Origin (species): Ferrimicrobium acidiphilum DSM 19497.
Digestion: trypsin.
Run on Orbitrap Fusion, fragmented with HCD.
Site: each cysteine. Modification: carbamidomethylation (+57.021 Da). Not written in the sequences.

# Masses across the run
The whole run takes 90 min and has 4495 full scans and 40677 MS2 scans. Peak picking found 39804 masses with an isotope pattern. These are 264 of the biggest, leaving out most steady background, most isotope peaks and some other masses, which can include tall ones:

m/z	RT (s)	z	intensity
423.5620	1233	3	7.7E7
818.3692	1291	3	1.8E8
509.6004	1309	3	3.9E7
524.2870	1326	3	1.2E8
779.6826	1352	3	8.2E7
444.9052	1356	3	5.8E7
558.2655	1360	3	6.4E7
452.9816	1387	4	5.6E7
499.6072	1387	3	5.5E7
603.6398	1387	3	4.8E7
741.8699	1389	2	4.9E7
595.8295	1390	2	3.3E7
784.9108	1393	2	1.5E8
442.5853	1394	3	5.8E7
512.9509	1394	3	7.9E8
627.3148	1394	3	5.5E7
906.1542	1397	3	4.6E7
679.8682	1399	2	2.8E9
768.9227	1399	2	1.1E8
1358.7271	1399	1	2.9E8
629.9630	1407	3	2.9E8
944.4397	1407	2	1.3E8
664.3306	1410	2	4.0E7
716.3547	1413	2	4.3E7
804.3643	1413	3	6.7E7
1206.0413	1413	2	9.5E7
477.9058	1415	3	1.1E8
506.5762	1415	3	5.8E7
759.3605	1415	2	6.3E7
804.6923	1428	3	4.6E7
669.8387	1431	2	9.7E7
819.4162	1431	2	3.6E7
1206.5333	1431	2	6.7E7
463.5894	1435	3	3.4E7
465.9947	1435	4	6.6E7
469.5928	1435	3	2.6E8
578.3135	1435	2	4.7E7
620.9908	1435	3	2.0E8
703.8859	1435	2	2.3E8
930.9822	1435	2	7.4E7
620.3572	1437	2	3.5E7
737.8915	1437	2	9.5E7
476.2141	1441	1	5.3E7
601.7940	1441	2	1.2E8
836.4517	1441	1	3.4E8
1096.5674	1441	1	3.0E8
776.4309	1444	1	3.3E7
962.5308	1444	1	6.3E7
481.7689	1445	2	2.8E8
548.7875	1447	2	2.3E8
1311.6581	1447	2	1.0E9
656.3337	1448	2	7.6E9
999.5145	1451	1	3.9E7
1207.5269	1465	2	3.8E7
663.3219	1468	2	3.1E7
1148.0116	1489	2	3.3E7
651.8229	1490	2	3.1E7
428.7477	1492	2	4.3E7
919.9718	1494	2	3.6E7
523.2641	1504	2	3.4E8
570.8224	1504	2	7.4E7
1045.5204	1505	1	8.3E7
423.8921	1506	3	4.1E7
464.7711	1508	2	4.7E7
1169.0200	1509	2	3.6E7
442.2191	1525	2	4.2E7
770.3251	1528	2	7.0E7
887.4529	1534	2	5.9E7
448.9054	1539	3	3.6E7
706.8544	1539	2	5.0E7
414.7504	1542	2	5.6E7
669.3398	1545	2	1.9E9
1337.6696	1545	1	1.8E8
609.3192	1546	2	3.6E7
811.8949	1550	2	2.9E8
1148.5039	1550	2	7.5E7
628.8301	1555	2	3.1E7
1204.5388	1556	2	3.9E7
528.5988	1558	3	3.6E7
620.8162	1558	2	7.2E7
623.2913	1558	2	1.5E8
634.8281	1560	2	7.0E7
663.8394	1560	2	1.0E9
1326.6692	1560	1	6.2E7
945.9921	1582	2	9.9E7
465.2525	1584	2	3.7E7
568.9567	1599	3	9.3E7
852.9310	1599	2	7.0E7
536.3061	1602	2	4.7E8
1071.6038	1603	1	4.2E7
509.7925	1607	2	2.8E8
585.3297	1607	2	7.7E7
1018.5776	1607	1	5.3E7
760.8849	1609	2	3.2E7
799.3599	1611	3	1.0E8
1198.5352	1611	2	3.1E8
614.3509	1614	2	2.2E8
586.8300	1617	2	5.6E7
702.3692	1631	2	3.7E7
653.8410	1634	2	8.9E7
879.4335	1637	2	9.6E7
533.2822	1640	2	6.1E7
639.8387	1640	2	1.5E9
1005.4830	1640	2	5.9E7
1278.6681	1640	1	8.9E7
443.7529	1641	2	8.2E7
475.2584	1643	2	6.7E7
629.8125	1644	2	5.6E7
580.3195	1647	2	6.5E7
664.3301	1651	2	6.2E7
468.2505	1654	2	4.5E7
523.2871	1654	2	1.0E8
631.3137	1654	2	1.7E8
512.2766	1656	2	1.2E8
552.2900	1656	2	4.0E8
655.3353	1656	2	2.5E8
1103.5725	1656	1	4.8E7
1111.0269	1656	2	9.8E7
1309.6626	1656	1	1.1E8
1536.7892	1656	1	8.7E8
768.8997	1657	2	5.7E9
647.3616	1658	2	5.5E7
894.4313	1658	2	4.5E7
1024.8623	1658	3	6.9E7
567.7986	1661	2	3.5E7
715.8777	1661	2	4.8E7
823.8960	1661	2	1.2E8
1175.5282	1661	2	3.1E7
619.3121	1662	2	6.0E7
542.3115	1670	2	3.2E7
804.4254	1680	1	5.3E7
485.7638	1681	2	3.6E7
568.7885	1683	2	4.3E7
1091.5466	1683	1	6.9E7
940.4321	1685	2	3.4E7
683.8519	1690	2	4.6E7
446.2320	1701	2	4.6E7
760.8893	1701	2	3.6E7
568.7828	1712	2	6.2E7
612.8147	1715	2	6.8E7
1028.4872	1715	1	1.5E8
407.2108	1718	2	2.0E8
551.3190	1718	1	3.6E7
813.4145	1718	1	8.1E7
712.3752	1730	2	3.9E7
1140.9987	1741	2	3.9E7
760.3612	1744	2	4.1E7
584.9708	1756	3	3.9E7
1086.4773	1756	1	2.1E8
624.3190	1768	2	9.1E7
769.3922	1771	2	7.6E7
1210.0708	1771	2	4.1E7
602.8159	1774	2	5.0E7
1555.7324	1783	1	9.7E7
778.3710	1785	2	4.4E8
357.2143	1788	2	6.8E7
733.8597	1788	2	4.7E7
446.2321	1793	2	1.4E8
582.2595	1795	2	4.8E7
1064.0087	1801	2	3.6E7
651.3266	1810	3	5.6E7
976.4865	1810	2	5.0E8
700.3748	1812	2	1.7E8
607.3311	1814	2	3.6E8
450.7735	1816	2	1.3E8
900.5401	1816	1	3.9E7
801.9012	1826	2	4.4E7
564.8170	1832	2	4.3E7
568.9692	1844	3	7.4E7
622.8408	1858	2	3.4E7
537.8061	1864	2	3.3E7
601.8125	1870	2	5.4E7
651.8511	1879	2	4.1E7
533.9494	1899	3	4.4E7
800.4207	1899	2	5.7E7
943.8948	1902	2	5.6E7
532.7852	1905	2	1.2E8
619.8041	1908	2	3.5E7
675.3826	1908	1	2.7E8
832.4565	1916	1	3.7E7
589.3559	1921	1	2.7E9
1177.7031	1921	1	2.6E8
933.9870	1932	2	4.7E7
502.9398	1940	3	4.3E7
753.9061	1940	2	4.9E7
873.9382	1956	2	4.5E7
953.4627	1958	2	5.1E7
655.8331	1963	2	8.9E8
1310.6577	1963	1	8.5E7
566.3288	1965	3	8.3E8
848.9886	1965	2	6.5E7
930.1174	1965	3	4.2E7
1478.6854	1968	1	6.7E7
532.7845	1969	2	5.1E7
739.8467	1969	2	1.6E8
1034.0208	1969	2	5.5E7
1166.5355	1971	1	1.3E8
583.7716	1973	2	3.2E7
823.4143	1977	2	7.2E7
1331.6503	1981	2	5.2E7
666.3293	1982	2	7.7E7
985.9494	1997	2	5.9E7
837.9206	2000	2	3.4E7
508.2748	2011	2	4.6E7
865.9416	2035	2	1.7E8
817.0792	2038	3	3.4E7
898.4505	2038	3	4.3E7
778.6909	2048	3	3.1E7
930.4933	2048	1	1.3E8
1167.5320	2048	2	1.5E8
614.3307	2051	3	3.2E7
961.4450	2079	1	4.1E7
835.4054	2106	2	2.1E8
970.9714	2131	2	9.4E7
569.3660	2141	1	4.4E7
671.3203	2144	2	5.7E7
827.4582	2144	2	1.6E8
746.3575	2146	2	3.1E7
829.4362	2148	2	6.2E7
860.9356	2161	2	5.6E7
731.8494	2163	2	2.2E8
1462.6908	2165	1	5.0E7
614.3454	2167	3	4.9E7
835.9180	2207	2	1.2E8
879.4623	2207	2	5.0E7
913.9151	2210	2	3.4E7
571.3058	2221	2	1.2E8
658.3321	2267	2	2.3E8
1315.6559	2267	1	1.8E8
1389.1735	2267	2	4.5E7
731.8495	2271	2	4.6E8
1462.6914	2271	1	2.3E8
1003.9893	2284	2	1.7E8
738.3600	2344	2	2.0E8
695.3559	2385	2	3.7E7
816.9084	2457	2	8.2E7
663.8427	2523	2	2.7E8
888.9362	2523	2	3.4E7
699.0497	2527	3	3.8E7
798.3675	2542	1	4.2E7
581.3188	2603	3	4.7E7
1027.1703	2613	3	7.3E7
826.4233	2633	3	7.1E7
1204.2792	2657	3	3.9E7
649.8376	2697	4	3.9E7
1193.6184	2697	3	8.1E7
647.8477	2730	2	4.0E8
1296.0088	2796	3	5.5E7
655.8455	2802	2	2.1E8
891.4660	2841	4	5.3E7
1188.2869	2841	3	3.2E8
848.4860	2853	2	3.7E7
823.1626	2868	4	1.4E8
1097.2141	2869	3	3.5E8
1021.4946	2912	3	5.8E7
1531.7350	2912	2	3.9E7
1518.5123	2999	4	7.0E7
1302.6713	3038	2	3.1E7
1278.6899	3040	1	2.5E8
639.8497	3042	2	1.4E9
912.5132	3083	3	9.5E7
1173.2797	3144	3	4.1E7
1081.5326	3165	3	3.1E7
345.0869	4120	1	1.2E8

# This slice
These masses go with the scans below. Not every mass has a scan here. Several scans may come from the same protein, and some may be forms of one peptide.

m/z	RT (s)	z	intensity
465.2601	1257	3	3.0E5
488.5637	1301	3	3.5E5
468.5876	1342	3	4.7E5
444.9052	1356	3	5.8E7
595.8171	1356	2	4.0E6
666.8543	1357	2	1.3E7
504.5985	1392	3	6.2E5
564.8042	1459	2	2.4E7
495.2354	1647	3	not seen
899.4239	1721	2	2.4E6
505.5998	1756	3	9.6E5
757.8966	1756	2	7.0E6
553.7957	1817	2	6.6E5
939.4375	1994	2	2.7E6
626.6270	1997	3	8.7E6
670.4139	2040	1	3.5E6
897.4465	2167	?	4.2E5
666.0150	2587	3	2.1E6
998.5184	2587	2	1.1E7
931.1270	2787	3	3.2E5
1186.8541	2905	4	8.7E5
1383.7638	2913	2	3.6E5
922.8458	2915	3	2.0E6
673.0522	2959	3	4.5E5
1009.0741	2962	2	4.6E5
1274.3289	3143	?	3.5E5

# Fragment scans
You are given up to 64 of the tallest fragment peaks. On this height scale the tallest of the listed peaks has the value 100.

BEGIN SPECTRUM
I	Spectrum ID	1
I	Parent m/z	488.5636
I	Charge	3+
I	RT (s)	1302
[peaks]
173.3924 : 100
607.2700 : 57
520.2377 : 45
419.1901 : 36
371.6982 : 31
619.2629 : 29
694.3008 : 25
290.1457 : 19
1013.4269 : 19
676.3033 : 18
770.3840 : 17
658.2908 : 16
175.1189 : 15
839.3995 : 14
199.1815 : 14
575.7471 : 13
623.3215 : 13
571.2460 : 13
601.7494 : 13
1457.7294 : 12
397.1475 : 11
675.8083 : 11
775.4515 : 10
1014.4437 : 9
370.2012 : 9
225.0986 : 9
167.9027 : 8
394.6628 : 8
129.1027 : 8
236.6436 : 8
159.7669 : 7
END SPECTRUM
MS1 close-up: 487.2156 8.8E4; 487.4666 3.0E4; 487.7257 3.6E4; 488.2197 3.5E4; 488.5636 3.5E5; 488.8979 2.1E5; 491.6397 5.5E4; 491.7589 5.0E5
Fragment ions: 175.1189 is y1+ +R | 290.1457 is y2+ +D | 419.1901 is y3+ +E | 520.2377 is y4+ +T | 607.2700 is y5+ +S | 694.3008 is y6+ +S | 1013.4269 is y9+ +GDF | 575.7471 is y10++ +H | 619.2629 is y11++ +S | 675.8083 is y12++ +L | 623.3215 is b6+ | 770.3840 is b7+ +F | 839.3995 is b8-H2O+ | 199.1815 is a2+ | 225.0986 is int(SH) | 397.1475 is int(SHGD)
Peptide: LLSHGDFSSTEDR (almost certain)

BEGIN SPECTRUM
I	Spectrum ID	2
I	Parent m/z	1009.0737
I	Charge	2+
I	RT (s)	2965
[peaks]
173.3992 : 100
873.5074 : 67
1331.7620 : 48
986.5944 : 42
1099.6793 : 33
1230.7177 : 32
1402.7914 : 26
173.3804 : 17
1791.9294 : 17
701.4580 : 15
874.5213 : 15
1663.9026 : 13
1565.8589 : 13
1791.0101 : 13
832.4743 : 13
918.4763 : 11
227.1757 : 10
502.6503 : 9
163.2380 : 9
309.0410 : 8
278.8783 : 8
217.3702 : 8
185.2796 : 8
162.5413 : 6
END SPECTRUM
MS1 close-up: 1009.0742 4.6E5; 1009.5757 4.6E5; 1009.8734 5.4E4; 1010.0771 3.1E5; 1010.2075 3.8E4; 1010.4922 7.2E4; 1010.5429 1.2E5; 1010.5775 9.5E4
Fragment ions: 701.4580 is y7+ | 873.5074 is y9+ +GD | 986.5944 is y10+ +L | 1099.6793 is y11+ +L | 1230.7177 is y12+ +M | 1331.7620 is y13+ +T | 1402.7914 is y14+ +A | 1565.8589 is y15+ +Y | 227.1757 is b2+ +IL | 918.4763 is b9+
Peptide: ILAGPYATMLLGDLGATVIK (highly likely)

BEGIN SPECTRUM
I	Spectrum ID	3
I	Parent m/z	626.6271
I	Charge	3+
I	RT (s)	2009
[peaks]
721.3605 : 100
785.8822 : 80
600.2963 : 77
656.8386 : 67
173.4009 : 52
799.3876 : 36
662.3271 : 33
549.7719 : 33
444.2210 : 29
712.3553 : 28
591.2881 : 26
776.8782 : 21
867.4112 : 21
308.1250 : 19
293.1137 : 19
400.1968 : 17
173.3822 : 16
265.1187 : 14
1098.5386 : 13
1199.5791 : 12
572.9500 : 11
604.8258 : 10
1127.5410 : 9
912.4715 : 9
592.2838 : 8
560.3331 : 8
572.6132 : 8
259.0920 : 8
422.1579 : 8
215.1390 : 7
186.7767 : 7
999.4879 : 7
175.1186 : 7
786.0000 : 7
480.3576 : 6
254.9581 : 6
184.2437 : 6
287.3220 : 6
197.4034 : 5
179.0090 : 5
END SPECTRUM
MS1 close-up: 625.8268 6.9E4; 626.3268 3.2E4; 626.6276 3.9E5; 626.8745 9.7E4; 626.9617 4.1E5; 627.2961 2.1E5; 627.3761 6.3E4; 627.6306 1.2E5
Fragment ions: 175.1186 is y1+ +R | 444.2210 is y4+ +PGD | 591.2881 is y5+ +F | 662.3271 is y6+ +A | 799.3876 is y7+ +H | 400.1968 is y7++ | 912.4715 is y8+ +L | 1098.5386 is y10+ +GQ(deam) | 549.7719 is y10++ | 1199.5791 is y11+ +T | 600.2963 is y11++ | 656.8386 is y12++ +L | 721.3605 is y13++ +E | 785.8822 is y14++ +E | 867.4112 is y15++ +Y | 308.1250 is b3+ +SGY | 712.3553 is y13-H2O++ | 776.8782 is y14-H2O++ | 215.1390 is int(LT) | 259.0920 is int(EE) | 265.1187 is int(YE-CO) | 293.1137 is int(YE) | 422.1579 is int(YEE)
Peptide: SGYEELTGQ(deam)LHAFPGDR (highly likely)

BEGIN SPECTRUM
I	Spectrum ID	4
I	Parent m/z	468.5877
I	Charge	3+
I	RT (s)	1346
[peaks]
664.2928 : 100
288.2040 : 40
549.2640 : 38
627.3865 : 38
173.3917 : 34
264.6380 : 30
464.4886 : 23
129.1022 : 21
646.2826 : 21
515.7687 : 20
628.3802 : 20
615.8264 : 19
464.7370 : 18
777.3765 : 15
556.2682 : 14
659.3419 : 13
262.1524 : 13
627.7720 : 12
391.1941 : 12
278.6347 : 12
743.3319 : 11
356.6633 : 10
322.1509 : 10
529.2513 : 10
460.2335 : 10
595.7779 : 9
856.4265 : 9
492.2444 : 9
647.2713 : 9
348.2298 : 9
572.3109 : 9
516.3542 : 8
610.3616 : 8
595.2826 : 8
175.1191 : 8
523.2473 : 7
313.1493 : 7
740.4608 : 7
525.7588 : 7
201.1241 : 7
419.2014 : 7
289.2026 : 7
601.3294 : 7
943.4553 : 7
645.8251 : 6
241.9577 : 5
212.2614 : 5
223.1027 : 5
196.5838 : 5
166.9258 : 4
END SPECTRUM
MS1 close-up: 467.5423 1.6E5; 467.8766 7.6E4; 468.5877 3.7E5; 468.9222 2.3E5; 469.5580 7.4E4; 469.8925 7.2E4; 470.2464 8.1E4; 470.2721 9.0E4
Fragment ions: 175.1191 is y1+ +R | 262.1524 is y2+ +S | 391.1941 is y3+ +E | 492.2444 is y4+ +T | 549.2640 is y5+ +G | 664.2928 is y6+ +N(deam) | 777.3765 is y7+ +I | 627.3865 is b6+ | 740.4608 is b7+ +I | 646.2826 is y6-H2O+ | 647.2713 is y6-NH3+ | 610.3616 is b6-NH3+
Peptide: LKLSGQIN(deam)GTESR (almost certain)

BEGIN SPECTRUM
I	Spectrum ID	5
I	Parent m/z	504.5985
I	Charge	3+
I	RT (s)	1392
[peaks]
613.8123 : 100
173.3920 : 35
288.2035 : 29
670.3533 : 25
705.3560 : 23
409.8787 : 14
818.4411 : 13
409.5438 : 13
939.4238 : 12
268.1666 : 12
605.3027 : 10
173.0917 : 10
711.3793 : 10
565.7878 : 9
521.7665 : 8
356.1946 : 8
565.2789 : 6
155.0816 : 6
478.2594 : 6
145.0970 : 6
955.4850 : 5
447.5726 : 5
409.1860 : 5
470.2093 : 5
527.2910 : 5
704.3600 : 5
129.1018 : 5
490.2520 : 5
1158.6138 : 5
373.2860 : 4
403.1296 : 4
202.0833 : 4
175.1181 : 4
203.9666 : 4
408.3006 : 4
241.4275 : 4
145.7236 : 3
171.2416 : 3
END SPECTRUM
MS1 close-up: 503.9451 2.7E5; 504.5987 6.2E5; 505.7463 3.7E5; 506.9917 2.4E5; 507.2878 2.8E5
Fragment ions: 175.1181 is y1+ +R | 288.2035 is y2+ +L | 705.3560 is y6+ | 818.4411 is y7+ +I | 955.4850 is y8+ +H | 478.2594 is y8++ | 521.7665 is y9++ +S | 565.2789 is y10++ +S | 613.8123 is y11++ +P | 409.5438 is y11+++ | 670.3533 is y12++ +L | 173.0917 is b2+ +AT | 605.3027 is y11-NH3++ | 155.0816 is b2-H2O+ | 268.1666 is b3-H2O+ | 145.0970 is a2+ | 409.1860 is int(PSSH) | 409.8787 is y11+++ iso1
Peptide: ATLPSSHISQSDLR (almost certain)

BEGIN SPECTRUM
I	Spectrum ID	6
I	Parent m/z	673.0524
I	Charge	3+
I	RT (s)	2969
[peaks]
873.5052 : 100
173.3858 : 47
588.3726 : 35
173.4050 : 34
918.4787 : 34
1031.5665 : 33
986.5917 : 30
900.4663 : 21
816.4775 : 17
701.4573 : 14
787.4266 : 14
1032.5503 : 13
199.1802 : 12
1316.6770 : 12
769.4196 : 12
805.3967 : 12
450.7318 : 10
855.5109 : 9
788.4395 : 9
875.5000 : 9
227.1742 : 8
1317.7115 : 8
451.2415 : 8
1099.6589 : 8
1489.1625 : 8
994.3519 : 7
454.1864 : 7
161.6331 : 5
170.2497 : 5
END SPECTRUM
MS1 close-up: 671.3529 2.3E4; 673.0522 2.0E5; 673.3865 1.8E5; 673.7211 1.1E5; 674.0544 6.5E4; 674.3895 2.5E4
The same neutral mass as scan 2, at another charge and at about the same time. Shared peaks include that scan's b2+, b9+, y7+, y9+, y10+ and y11+.
Fragment ions: 588.3726 is y6+ | 701.4573 is y7+ +L | 816.4775 is y8+ +D | 873.5052 is y9+ +G | 986.5917 is y10+ +L | 1099.6589 is y11+ +L | 227.1742 is b2+ +IL | 787.4266 is b8+ | 918.4787 is b9+ +M | 1031.5665 is b10+ +L | 1316.6770 is b13+ +LGD | 769.4196 is b8-H2O+ | 900.4663 is b9-H2O+ | 199.1802 is a2+
Peptide: ILAGPYATMLLGDLGATVIK (highly likely)

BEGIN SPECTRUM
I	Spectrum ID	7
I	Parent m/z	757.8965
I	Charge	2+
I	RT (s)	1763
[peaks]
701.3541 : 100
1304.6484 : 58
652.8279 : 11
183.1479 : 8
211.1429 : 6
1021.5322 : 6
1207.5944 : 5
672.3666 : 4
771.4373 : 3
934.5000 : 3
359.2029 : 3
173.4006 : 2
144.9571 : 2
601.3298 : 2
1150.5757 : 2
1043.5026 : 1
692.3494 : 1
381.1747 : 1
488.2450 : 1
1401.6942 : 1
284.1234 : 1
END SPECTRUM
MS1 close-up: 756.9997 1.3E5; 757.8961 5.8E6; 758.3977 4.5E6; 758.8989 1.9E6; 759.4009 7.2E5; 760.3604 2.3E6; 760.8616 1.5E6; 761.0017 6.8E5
Fragment ions: 359.2029 is y3+ +SPR | 488.2450 is y4+ +E | 601.3298 is y5+ +I | 672.3666 is y6+ +A | 771.4373 is y7+ +V | 934.5000 is y8+ +Y | 1021.5322 is y9+ +S | 1150.5757 is y10+ +E | 1207.5944 is y11+ +G | 1304.6484 is y12+ +P | 652.8279 is y12++ | 1401.6942 is y13+ +P | 701.3541 is y13++ | 211.1429 is b2+ +IP | 692.3494 is y13-H2O++ | 183.1479 is a2+ | 284.1234 is int(PGE) | 381.1747 is int(PPGE)
Peptide: IPPGESYVAIESPR (almost certain)

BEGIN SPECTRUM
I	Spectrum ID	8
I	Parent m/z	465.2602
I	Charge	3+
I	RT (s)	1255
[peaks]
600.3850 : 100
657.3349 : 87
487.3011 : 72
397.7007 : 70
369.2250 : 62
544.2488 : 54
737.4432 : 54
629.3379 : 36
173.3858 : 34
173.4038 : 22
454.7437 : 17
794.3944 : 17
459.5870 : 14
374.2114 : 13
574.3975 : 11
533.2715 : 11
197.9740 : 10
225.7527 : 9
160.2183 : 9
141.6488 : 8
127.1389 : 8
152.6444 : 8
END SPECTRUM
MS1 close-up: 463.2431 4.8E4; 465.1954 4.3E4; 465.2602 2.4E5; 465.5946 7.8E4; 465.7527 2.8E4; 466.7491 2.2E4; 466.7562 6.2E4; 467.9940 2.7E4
Fragment ions: 487.3011 is y4+ | 600.3850 is y5+ +L | 737.4432 is y6+ +H | 369.2250 is y6++ | 544.2488 is b5+ | 657.3349 is b6+ +I | 794.3944 is b7+ +H | 397.7007 is b7++ | 629.3379 is a6+ | 459.5870 is prec-NH3+++
Peptide: RGENSIHLIQAR (highly likely)

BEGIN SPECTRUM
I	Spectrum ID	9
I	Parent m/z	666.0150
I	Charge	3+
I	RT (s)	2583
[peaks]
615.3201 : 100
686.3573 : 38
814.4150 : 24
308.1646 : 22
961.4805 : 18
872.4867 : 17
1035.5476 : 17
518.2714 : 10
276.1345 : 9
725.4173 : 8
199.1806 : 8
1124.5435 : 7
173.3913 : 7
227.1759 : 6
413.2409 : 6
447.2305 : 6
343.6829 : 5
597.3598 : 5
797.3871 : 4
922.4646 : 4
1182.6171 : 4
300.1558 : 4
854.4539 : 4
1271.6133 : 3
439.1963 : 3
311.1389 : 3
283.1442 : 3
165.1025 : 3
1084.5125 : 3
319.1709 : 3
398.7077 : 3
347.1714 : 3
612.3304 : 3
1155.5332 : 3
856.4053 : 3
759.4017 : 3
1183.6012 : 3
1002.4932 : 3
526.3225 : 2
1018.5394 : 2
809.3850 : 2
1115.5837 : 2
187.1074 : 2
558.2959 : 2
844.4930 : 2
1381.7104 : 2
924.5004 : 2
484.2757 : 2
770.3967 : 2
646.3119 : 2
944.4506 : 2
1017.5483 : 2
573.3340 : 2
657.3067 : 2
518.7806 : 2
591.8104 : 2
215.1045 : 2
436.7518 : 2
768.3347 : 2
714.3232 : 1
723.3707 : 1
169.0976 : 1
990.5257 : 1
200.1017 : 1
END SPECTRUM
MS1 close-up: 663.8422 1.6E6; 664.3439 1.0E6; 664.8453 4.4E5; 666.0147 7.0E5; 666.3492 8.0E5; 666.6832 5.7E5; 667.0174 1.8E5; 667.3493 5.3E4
Fragment ions: 319.1709 is y3+ +SGR | 447.2305 is y4+ +Q | 518.2714 is y5+ +A | 615.3201 is y6+ +P | 308.1646 is y6++ | 686.3573 is y7+ +A | 343.6829 is y7++ | 814.4150 is y8+ +Q | 961.4805 is y9+ +F | 1124.5435 is y10+ +Y | 1271.6133 is y11+ +F | 227.1759 is b2+ +LL | 413.2409 is b4+ +AD | 526.3225 is b5+ +L | 597.3598 is b6+ +A | 725.4173 is b7+ +Q | 872.4867 is b8+ +F | 1035.5476 is b9+ +Y | 1182.6171 is b10+ +F | 1381.7104 is b12+ +QA | 797.3871 is y8-NH3+ | 398.7077 is y8-H2O++ | 944.4506 is y9-NH3+ | 1017.5483 is b9-H2O+ | 199.1806 is a2+ | 844.4930 is a8+ | 169.0976 is int(AP) | 200.1017 is int(AQ) | 276.1345 is int(QF) | 283.1442 is int(FY-CO) | 300.1558 is int(LAD) | 311.1389 is int(FY) | 347.1714 is int(AQF) | 439.1963 is int(QFY)
Peptide: LLADLAQFYFQAPAQSGR (almost certain)

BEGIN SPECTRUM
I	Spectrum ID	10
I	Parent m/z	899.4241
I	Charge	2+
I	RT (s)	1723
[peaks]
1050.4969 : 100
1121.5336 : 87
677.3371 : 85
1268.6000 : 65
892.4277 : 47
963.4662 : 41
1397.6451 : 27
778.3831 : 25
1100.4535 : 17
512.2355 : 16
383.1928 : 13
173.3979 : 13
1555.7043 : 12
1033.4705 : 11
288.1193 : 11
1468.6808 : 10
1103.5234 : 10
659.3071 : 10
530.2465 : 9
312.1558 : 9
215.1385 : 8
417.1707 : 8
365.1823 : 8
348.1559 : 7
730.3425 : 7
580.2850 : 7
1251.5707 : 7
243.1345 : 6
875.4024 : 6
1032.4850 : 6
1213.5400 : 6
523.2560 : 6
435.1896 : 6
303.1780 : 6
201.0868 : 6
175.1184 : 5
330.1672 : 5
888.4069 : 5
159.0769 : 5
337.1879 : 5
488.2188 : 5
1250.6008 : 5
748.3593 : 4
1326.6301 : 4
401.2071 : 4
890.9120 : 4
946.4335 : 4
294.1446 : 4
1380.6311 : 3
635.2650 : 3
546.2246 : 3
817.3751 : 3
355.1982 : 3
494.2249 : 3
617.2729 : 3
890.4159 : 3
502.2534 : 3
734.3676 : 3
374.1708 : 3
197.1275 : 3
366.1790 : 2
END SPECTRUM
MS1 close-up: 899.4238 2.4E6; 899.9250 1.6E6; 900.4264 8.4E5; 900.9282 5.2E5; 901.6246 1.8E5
Fragment ions: 175.1184 is y1+ +R | 303.1780 is y2+ +Q | 580.2850 is y5+ +GGY | 677.3371 is y6+ +P | 778.3831 is y7+ +T | 892.4277 is y8+ +N | 963.4662 is y9+ +A | 1050.4969 is y10+ +S | 1121.5336 is y11+ +A | 1268.6000 is y12+ +F | 1397.6451 is y13+ +E | 1468.6808 is y14+ +A | 1555.7043 is y15+ +S | 243.1345 is b2+ +Q(deam)L | 330.1672 is b3+ +S | 401.2071 is b4+ +A | 530.2465 is b5+ +E | 748.3593 is b7+ +FA | 875.4024 is y8-NH3+ | 946.4335 is y9-NH3+ | 1032.4850 is y10-H2O+ | 1033.4705 is y10-NH3+ | 1103.5234 is y11-H2O+ | 1250.6008 is y12-H2O+ | 1251.5707 is y12-NH3+ | 1380.6311 is y13-NH3+ | 312.1558 is b3-H2O+ | 383.1928 is b4-H2O+ | 512.2355 is b5-H2O+ | 659.3071 is b6-H2O+ | 730.3425 is b7-H2O+ | 817.3751 is b8-H2O+ | 888.4069 is b9-H2O+ | 215.1385 is a2+ | 502.2534 is a5+ | 890.4159 is prec-H2O++ | 890.9120 is prec-NH3++ | 159.0769 is int(SA) | 201.0868 is int(AE) | 288.1193 is int(SAE) | 348.1559 is int(AEF) | 435.1896 is int(SAEF)
Peptide: Q(deam)LSAEFASANTPGGYQR (almost certain)

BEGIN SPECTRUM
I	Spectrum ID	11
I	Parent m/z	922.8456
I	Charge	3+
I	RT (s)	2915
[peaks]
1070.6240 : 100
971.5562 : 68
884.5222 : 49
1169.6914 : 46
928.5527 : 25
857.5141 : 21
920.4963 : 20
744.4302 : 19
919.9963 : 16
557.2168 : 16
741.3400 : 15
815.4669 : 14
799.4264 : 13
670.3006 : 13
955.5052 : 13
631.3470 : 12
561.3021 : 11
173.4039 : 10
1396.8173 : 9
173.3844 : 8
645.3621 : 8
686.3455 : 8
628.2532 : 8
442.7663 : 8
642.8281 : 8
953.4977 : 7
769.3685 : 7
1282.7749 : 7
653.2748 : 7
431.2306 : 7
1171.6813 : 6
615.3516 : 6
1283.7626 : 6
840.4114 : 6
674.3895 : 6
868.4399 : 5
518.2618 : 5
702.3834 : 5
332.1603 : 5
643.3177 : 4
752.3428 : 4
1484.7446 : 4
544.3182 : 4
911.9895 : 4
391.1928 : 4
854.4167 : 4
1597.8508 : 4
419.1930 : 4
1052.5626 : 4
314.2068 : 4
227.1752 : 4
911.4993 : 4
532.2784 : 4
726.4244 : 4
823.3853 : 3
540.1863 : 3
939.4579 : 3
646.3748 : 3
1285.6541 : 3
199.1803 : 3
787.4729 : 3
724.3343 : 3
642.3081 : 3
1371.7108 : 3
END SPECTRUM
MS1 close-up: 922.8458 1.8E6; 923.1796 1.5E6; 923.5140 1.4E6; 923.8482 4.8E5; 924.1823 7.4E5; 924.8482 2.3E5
Fragment ions: 391.1928 is y3+ +ESR | 561.3021 is y5+ +GL | 674.3895 is y6+ +I | 787.4729 is y7+ +L | 884.5222 is y8+ +P | 442.7663 is y8++ | 971.5562 is y9+ +S | 1070.6240 is y10+ +V | 1169.6914 is y11+ +V | 1282.7749 is y12+ +L | 1396.8173 is y13+ +N | 919.9963 is y17++ | 955.5052 is y18++ +A | 227.1752 is b2+ +IL | 314.2068 is b3+ +S | 645.3621 is b6+ +PYA | 744.4302 is b7+ +V | 857.5141 is b8+ +L | 928.5527 is b9+ +A | 1484.7446 is b14+ | 1597.8508 is b15+ +L | 726.4244 is b7-H2O+ | 199.1803 is a2+ | 332.1603 is int(PYA) | 419.1930 is int(SPYA) | 431.2306 is int(PYAV) | 544.3182 is int(PYAVL) | 557.2168 is int(PNCAN) | 615.3516 is int(PYAVLA) | 670.3006 is int(PNCANL) | 920.4963 is y17++ iso1
Peptide: ILSPYAVLAPNCANLVVSPLIGLESR (almost certain)

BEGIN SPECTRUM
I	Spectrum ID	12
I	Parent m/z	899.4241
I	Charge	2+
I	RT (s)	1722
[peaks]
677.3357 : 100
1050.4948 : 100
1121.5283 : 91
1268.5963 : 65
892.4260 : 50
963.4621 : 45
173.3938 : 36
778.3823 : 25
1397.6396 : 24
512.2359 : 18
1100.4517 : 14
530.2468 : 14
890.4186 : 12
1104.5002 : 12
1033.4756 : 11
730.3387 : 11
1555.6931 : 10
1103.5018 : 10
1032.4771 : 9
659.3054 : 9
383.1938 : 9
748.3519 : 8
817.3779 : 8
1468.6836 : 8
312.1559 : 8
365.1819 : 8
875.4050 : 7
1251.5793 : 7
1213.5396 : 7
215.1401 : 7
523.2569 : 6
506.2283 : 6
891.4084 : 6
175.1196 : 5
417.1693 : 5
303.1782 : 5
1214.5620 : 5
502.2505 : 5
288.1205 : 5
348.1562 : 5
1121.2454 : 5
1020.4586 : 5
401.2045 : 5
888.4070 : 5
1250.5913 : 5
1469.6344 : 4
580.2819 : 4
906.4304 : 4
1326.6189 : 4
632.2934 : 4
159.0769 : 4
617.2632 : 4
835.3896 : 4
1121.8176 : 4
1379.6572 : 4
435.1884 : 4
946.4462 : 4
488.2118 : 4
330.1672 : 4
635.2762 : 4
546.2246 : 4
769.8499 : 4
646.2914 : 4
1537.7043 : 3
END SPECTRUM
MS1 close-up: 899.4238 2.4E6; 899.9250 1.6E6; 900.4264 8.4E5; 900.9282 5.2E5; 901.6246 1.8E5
Same precursor as scan 10 and at about the same time. Shared peaks include that scan's y7+, y8+, y9+, y10+, y12+, y13+, y14+ and y15+.
Fragment ions: 175.1196 is y1+ +R | 303.1782 is y2+ +Q | 523.2569 is y4+ +GY | 580.2819 is y5+ +G | 677.3357 is y6+ +P | 778.3823 is y7+ +T | 892.4260 is y8+ +N | 963.4621 is y9+ +A | 1050.4948 is y10+ +S | 1268.5963 is y12+ +FA | 1397.6396 is y13+ +E | 1468.6836 is y14+ +A | 1555.6931 is y15+ +S | 330.1672 is b3+ +Q(deam)LS | 401.2045 is b4+ +A | 530.2468 is b5+ +E | 748.3519 is b7+ +FA | 835.3896 is b8+ +S | 906.4304 is b9+ +A | 1020.4586 is b10+ +N | 1121.5283 is b11+ +T | 506.2283 is y4-NH3+ | 875.4050 is y8-NH3+ | 946.4462 is y9-NH3+ | 1032.4771 is y10-H2O+ | 1033.4756 is y10-NH3+ | 1250.5913 is y12-H2O+ | 1251.5793 is y12-NH3+ | 1379.6572 is y13-H2O+ | 1537.7043 is y15-H2O+ | 769.8499 is y15-NH3++ | 312.1559 is b3-H2O+ | 383.1938 is b4-H2O+ | 512.2359 is b5-H2O+ | 659.3054 is b6-H2O+ | 730.3387 is b7-H2O+ | 817.3779 is b8-H2O+ | 888.4070 is b9-H2O+ | 1103.5018 is b11-H2O+ | 1104.5002 is b11-NH3+ | 215.1401 is a2+ | 502.2505 is a5+ | 890.4186 is prec-H2O++ | 159.0769 is int(SA) | 288.1205 is int(SAE) | 348.1562 is int(AEF) | 435.1884 is int(SAEF)
Peptide: Q(deam)LSAEFASANTPGGYQR (almost certain)

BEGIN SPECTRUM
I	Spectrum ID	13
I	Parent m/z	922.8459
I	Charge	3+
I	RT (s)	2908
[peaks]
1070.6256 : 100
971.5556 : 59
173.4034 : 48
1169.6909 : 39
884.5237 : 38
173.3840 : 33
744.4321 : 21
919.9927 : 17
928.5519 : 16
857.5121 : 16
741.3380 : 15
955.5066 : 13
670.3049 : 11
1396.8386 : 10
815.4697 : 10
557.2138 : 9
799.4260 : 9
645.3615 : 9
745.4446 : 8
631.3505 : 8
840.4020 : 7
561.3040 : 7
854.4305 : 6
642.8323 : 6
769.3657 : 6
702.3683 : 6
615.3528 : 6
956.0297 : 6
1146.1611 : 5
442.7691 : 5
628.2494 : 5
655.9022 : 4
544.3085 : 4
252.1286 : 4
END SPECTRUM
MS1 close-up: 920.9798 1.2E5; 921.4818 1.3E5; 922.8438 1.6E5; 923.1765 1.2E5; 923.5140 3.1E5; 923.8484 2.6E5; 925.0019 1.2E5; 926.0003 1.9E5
Same precursor as scan 11 and at about the same time. The peaks in common include that scan's y8+, y8++, y9+, y10+, y11+, y13+, y17++ and y18++.
Fragment ions: 561.3040 is y5+ | 884.5237 is y8+ +PLI | 442.7691 is y8++ | 971.5556 is y9+ +S | 1070.6256 is y10+ +V | 1169.6909 is y11+ +V | 1396.8386 is y13+ +NL | 919.9927 is y17++ | 955.5066 is y18++ +A | 645.3615 is b6+ | 744.4321 is b7+ +V | 857.5121 is b8+ +L | 928.5519 is b9+ +A | 557.2138 is int(PNCAN) | 615.3528 is int(PYAVLA) | 670.3049 is int(PNCANL)
Peptide: ILSPYAVLAPNCANLVVSPLIGLESR (highly likely)

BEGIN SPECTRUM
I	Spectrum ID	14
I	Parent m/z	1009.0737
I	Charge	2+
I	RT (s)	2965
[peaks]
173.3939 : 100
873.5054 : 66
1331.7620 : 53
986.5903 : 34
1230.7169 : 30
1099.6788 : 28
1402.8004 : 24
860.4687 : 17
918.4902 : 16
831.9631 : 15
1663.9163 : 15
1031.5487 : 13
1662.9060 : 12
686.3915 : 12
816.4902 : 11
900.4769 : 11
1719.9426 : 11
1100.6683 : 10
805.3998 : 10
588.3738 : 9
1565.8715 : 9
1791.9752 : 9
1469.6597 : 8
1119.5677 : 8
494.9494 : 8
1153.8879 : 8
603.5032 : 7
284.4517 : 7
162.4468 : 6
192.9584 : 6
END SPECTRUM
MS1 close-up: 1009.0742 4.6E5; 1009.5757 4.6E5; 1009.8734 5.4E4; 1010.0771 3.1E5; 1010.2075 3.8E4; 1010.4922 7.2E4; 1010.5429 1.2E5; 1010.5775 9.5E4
Same precursor as scan 2 and at about the same time. The peaks in common include that scan's b9+, y9+, y10+, y11+, y12+, y13+, y14+ and y15+.
Fragment ions: 588.3738 is y6+ | 816.4902 is y8+ +DL | 873.5054 is y9+ +G | 986.5903 is y10+ +L | 1099.6788 is y11+ +L | 1230.7169 is y12+ +M | 1331.7620 is y13+ +T | 1402.8004 is y14+ +A | 1565.8715 is y15+ +Y | 1662.9060 is y16+ +P | 831.9631 is y16++ | 1719.9426 is y17+ +G | 860.4687 is y17++ | 686.3915 is b7+ | 918.4902 is b9+ +TM | 1031.5487 is b10+ +L | 900.4769 is b9-H2O+ | 1663.9163 is y16+ iso1
Peptide: ILAGPYATMLLGDLGATVIK (almost certain)

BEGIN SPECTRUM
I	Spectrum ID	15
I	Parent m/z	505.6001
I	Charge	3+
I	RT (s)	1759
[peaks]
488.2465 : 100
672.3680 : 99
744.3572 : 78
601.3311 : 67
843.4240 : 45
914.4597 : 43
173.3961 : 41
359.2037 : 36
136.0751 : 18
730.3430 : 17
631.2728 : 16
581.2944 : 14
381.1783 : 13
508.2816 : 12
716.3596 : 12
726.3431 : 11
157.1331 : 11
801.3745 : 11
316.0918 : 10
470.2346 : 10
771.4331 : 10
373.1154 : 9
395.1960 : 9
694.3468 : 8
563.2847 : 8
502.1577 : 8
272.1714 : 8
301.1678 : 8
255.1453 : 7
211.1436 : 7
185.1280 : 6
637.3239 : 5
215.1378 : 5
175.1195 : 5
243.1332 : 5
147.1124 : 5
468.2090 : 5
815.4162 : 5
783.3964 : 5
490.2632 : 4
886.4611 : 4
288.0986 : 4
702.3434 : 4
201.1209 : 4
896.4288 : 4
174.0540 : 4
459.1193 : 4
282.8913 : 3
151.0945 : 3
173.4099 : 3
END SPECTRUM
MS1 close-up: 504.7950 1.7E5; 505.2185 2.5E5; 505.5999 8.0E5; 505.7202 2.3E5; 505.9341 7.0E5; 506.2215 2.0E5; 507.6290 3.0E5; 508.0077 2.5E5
The same neutral mass as scan 7, in a different charge state and at about the same time. The peaks in common include scan 7's b2+, y3+, y4+, y5+, y6+ and y7+.
Fragment ions: 175.1195 is y1+ +R | 272.1714 is y2+ +P | 359.2037 is y3+ +S | 488.2465 is y4+ +E | 601.3311 is y5+ +I | 301.1678 is y5++ | 672.3680 is y6+ +A | 771.4331 is y7+ +V | 211.1436 is b2+ +IP | 581.2944 is b6+ | 744.3572 is b7+ +Y | 843.4240 is b8+ +V | 914.4597 is b9+ +A | 255.1453 is y2-NH3+ | 470.2346 is y4-H2O+ | 563.2847 is b6-H2O+ | 726.3431 is b7-H2O+ | 716.3596 is a7+ | 886.4611 is a9+ | 157.1331 is int(AI-CO) | 185.1280 is int(AI) | 215.1378 is int(IE-CO) | 243.1332 is int(IE) | 381.1783 is int(PPGE) | 468.2090 is int(PPGES) | 631.2728 is int(PPGESY) | 136.0751 is imm. Y
Peptide: IPPGESYVAIESPR (almost certain)

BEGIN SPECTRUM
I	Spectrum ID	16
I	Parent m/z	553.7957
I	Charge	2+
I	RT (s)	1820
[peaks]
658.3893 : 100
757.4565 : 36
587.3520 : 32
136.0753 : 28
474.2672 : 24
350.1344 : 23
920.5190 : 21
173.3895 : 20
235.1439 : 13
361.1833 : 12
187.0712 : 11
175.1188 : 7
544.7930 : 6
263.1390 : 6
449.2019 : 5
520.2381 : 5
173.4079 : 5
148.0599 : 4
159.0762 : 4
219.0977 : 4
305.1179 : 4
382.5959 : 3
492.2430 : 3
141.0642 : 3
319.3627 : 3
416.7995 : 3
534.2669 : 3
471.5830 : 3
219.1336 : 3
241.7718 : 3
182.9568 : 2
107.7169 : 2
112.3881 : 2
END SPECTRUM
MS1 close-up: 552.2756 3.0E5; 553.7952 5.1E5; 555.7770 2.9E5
Fragment ions: 175.1188 is y1+ +R | 361.1833 is y3+ +AD | 474.2672 is y4+ +I | 587.3520 is y5+ +L | 658.3893 is y6+ +A | 757.4565 is y7+ +V | 920.5190 is y8+ +Y | 187.0712 is b2+ +GE | 350.1344 is b3+ +Y | 449.2019 is b4+ +V | 520.2381 is b5+ +A | 159.0762 is a2+ | 492.2430 is a5+ | 544.7930 is prec-H2O++ | 235.1439 is int(YV-CO) | 263.1390 is int(YV) | 136.0753 is imm. Y
Peptide: GEYVALIADR (almost certain)

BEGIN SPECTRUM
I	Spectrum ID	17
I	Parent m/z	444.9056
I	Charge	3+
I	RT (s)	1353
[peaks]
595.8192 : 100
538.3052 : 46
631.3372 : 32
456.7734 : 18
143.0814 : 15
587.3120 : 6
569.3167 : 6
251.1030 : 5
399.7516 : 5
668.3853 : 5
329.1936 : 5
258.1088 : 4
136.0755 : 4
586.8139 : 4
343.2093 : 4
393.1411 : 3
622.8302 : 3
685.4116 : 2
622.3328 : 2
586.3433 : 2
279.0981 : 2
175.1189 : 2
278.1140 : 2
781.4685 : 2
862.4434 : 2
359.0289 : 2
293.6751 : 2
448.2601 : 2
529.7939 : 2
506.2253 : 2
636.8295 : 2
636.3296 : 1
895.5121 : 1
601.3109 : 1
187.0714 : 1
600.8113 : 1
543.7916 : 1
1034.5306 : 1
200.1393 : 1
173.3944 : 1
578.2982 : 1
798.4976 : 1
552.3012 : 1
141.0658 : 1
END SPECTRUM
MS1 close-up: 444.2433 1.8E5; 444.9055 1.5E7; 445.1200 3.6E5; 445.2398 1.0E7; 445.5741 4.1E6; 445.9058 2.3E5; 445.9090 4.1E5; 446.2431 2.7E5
Fragment ions: 175.1189 is y1+ +R | 329.1936 is y3+ +PG | 586.3433 is y5+ +TR | 293.6751 is y5++ | 685.4116 is y6+ +V | 343.2093 is y6++ | 798.4976 is y7+ +L | 399.7516 is y7++ | 456.7734 is y8++ +N | 538.3052 is y9++ +Y | 595.8192 is y10++ +D | 631.3372 is y11++ +A | 143.0814 is b2+ +AA | 258.1088 is b3+ +D | 569.3167 is y5-NH3+ | 668.3853 is y6-NH3+ | 781.4685 is y7-NH3+ | 895.5121 is y8-NH3+ | 448.2601 is y8-NH3++ | 529.7939 is y9-NH3++ | 586.8139 is y10-H2O++ | 622.3328 is y11-H2O++ | 622.8302 is y11-NH3++ | 187.0714 is int(AD) | 251.1030 is int(DY-CO) | 278.1140 is int(YN) | 279.0981 is int(DY) | 393.1411 is int(DYN) | 506.2253 is int(DYNL) | 136.0755 is imm. Y
Peptide: AADYNLVTRPGR (almost certain)

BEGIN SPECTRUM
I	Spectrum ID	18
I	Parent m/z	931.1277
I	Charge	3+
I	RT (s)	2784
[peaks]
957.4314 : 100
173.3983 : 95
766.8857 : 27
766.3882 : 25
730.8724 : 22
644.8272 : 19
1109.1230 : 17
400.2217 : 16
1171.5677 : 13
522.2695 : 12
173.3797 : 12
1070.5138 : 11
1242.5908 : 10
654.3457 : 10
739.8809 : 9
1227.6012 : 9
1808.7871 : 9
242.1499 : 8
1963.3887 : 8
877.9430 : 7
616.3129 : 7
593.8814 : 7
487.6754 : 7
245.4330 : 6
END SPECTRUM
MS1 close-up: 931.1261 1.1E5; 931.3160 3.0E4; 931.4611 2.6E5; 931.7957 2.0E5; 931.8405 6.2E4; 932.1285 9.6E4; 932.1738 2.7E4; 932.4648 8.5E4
Fragment ions: 957.4314 is y9+ | 1070.5138 is y10+ +L | 1171.5677 is y11+ +T | 1242.5908 is y12+ +A | 242.1499 is b2+ +LQ | 400.2217 is b4+ +GT | 522.2695 is int(PSSHI)
Peptide: LQGTPIFSMMTVATAATLPSSHISQSD (about even)

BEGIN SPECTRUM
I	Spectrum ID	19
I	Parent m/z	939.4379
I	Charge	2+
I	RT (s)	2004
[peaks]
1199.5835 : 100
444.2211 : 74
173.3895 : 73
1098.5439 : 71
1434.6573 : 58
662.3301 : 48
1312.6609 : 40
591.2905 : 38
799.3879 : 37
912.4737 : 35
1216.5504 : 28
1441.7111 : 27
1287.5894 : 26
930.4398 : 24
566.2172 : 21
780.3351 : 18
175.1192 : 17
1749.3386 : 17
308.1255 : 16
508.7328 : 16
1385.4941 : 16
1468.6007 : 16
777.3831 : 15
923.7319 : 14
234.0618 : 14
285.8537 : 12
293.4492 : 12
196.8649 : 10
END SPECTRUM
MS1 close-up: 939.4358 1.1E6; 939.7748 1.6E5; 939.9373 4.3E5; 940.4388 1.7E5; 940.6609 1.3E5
The same neutral mass as scan 3, in a different charge state and at about the same time. Recurring here: that scan's y1+, y4+, y5+, y6+, y7+, y8+, y10+ and y11+.
Fragment ions: 175.1192 is y1+ +R | 444.2211 is y4+ +PGD | 591.2905 is y5+ +F | 662.3301 is y6+ +A | 799.3879 is y7+ +H | 912.4737 is y8+ +L | 1098.5439 is y10+ +GQ(deam) | 1199.5835 is y11+ +T | 1312.6609 is y12+ +L | 1441.7111 is y13+ +E | 308.1255 is b3+ +SGY | 1216.5504 is b11+ | 1287.5894 is b12+ +A | 1434.6573 is b13+ +F | 930.4398 is prec-H2O++
Peptide: SGYEELTGQ(deam)LHAFPGDR (highly likely)

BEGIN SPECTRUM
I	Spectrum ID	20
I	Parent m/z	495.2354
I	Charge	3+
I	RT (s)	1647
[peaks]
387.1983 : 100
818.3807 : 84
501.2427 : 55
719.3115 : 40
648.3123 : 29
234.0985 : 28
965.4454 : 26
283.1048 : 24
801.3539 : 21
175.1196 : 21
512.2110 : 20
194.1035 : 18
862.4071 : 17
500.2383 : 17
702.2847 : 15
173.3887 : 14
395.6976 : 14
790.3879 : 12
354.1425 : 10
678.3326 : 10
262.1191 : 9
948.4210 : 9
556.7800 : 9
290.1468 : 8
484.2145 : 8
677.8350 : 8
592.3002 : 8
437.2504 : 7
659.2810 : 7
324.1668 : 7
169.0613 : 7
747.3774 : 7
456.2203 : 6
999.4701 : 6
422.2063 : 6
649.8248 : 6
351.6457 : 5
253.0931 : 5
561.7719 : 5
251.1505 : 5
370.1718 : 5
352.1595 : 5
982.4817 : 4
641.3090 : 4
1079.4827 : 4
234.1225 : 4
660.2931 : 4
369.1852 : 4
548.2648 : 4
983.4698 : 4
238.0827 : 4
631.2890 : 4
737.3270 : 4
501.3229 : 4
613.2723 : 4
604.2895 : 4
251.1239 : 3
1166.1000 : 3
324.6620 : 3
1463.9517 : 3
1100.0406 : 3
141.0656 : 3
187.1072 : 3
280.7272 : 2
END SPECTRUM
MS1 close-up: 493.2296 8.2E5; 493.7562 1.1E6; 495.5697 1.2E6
Fragment ions: 175.1196 is y1+ +R | 290.1468 is y2+ +D | 387.1983 is y3+ +P | 194.1035 is y3++ | 501.2427 is y4+ +N | 251.1239 is y4++ | 648.3123 is y5+ +F | 324.6620 is y5++ | 747.3774 is y6+ +V | 862.4071 is y7+ +D | 999.4701 is y8+ +H | 500.2383 is y8++ | 556.7800 is y9++ +L | 592.3002 is y10++ +A | 677.8350 is y12++ +GN | 737.3270 is b7+ | 983.4698 is b9+ +VF | 369.1852 is y3-H2O+ | 370.1718 is y3-NH3+ | 484.2145 is y4-NH3+ | 631.2890 is y5-NH3+ | 548.2648 is y9-NH3++ | 169.0613 is b2-H2O+ | 283.1048 is b3-H2O+ | 354.1425 is b4-H2O+ | 604.2895 is b6-H2O+ | 719.3115 is b7-H2O+ | 818.3807 is b8-H2O+ | 965.4454 is b9-H2O+ | 1079.4827 is b10-H2O+ | 234.1225 is int(FN-CO) | 251.1505 is int(LH) | 253.0931 is int(HD) | 262.1191 is int(FN) | 678.3326 is y12++ iso1
Peptide: EGNALHDVFNPDR (almost certain)

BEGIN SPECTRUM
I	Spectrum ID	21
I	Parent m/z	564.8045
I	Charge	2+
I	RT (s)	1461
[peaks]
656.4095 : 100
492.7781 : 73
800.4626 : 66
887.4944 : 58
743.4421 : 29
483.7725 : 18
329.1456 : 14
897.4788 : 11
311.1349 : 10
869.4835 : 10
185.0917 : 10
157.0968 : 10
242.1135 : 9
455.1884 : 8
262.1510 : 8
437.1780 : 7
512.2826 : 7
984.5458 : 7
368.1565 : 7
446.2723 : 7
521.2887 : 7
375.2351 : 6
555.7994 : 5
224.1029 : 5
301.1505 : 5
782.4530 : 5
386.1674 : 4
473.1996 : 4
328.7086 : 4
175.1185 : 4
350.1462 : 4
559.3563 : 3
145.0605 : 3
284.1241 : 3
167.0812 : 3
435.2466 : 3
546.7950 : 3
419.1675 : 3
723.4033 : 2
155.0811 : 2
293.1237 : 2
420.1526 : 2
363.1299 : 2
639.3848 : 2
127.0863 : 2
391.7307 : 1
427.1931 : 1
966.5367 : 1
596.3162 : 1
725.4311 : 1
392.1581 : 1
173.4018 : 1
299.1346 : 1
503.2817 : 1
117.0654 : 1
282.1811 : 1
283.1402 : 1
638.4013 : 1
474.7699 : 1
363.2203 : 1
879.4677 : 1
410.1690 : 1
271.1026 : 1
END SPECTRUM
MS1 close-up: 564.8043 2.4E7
Fragment ions: 175.1185 is y1+ +R | 262.1510 is y2+ +S | 375.2351 is y3+ +L | 446.2723 is y4+ +A | 559.3563 is y5+ +L | 656.4095 is y6+ +P | 328.7086 is y6++ | 743.4421 is y7+ +S | 800.4626 is y8+ +G | 887.4944 is y9+ +S | 984.5458 is y10+ +P | 492.7781 is y10++ | 521.2887 is y11++ +G | 145.0605 is b2+ +SG | 242.1135 is b3+ +P | 329.1456 is b4+ +S | 386.1674 is b5+ +G | 473.1996 is b6+ +S | 638.4013 is y6-H2O+ | 639.3848 is y6-NH3+ | 725.4311 is y7-H2O+ | 363.2203 is y7-H2O++ | 782.4530 is y8-H2O+ | 391.7307 is y8-H2O++ | 869.4835 is y9-H2O+ | 435.2466 is y9-H2O++ | 966.5367 is y10-H2O+ | 483.7725 is y10-H2O++ | 512.2826 is y11-H2O++ | 224.1029 is b3-H2O+ | 311.1349 is b4-H2O+ | 368.1565 is b5-H2O+ | 455.1884 is b6-H2O+ | 117.0654 is a2+ | 301.1505 is a4+ | 555.7994 is prec-H2O++ | 127.0863 is int(GP-CO) | 155.0811 is int(GP) | 157.0968 is int(PS-CO) | 167.0812 is int(PS-H2O) | 185.0917 is int(PS) | 282.1811 is int(PLA) | 299.1346 is int(GPSG)
Peptide: SGPSGSPLALSR (almost certain)

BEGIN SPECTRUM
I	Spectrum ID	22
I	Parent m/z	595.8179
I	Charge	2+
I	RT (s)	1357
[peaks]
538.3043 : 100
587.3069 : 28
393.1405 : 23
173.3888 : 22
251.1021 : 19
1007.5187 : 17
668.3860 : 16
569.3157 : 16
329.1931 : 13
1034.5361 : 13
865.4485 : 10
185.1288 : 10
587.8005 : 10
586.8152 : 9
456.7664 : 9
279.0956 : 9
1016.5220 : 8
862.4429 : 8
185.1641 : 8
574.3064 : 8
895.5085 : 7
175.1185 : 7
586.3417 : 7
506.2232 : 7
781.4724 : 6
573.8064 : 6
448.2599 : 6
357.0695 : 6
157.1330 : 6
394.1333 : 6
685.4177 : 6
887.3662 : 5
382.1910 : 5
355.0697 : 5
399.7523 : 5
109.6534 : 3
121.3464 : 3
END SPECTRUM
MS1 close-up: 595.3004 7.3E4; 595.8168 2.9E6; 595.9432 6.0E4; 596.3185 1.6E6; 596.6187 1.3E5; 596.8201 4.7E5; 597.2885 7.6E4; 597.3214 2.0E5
Against scan 17, this peptide measures about 142.07 Da lighter. The two peak together, so the shorter may have broken off the longer in the ion source. Shared peaks include that scan's y1+, y3+, y5+, y6+, y7++, y8++ and y9++.
Fragment ions: 175.1185 is y1+ +R | 329.1931 is y3+ +PG | 586.3417 is y5+ +TR | 685.4177 is y6+ +V | 399.7523 is y7++ +L | 456.7664 is y8++ +N | 538.3043 is y9++ +Y | 279.0956 is b2+ +DY | 393.1405 is b3+ +N | 506.2232 is b4+ +L | 862.4429 is b7+ +VTR | 1016.5220 is b9+ +PG | 569.3157 is y5-NH3+ | 668.3860 is y6-NH3+ | 781.4724 is y7-NH3+ | 895.5085 is y8-NH3+ | 448.2599 is y8-NH3++ | 251.1021 is a2+ | 586.8152 is prec-H2O++ | 587.3069 is prec-NH3++
Peptide: DYNLVTRPGR (almost certain)

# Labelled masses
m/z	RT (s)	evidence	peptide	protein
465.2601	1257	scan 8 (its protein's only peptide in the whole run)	RGENSIHLIQAR	ubiE4 (rests on one peptide)
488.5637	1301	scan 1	LLSHGDFSSTEDR	dnaG1
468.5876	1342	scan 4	LKLSGQIN(deam)GTESR	Uncharacterized protein (A0A0D8FT46)
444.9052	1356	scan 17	AADYNLVTRPGR	aioB
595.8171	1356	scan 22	DYNLVTRPGR	aioB
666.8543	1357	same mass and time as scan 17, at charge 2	AADYNLVTRPGR	aioB
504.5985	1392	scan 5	ATLPSSHISQSDLR	Uncharacterized protein (A0A0D8FT46)
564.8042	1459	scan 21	SGPSGSPLALSR	Uncharacterized protein (A0A0D8FT46)
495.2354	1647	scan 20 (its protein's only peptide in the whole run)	EGNALHDVFNPDR	tuaD (rests on one peptide)
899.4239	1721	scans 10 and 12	Q(deam)LSAEFASANTPGGYQR	Uncharacterized protein (A0A0D8FT46)
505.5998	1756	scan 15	IPPGESYVAIESPR	nqo4
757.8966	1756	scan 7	IPPGESYVAIESPR	nqo4
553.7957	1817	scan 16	GEYVALIADR	dnaG1
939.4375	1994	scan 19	SGYEELTGQ(deam)LHAFPGDR	ribH
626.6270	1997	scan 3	SGYEELTGQ(deam)LHAFPGDR	ribH
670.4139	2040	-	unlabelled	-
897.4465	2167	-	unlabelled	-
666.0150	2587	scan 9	LLADLAQFYFQAPAQSGR	Uncharacterized protein (A0A0D8FT46)
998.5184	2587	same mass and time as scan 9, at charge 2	LLADLAQFYFQAPAQSGR	Uncharacterized protein (A0A0D8FT46)
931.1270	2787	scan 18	LQGTPIFSMMTVATAATLPSSHISQSD (uncertain)	Uncharacterized protein (A0A0D8FT46), if the peptide is right
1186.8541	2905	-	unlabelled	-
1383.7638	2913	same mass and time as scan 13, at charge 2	ILSPYAVLAPNCANLVVSPLIGLESR	Uncharacterized protein (A0A0D8FT46)
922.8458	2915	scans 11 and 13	ILSPYAVLAPNCANLVVSPLIGLESR	Uncharacterized protein (A0A0D8FT46)
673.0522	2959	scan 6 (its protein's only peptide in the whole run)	ILAGPYATMLLGDLGATVIK	bbsF3 (rests on one peptide)
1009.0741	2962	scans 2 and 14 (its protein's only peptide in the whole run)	ILAGPYATMLLGDLGATVIK	bbsF3 (rests on one peptide)
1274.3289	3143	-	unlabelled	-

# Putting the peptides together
- Scans 1 and 16: 2 peptides of DNA primase (dnaG1, A0A0D8FRR7). These scans cover residues 372-384 and 405-414 of its 614 residues.
- Scans 4, 5, 9, 10, 11, 12, 13 and 21: 6 peptides of Uncharacterized protein (FEAC_18150, A0A0D8FT46). These scans cover residues 83-94, 224-262, 321-355 and 394-407 of its 609 residues. Scan 18 may belong here too.
- Scans 17 and 22: 2 peptides of Cytochrome bc1 complex Rieske iron-sulfur subunit (aioB, A0A0D8FXA0). These scans cover residues 197-208 of its 298 residues.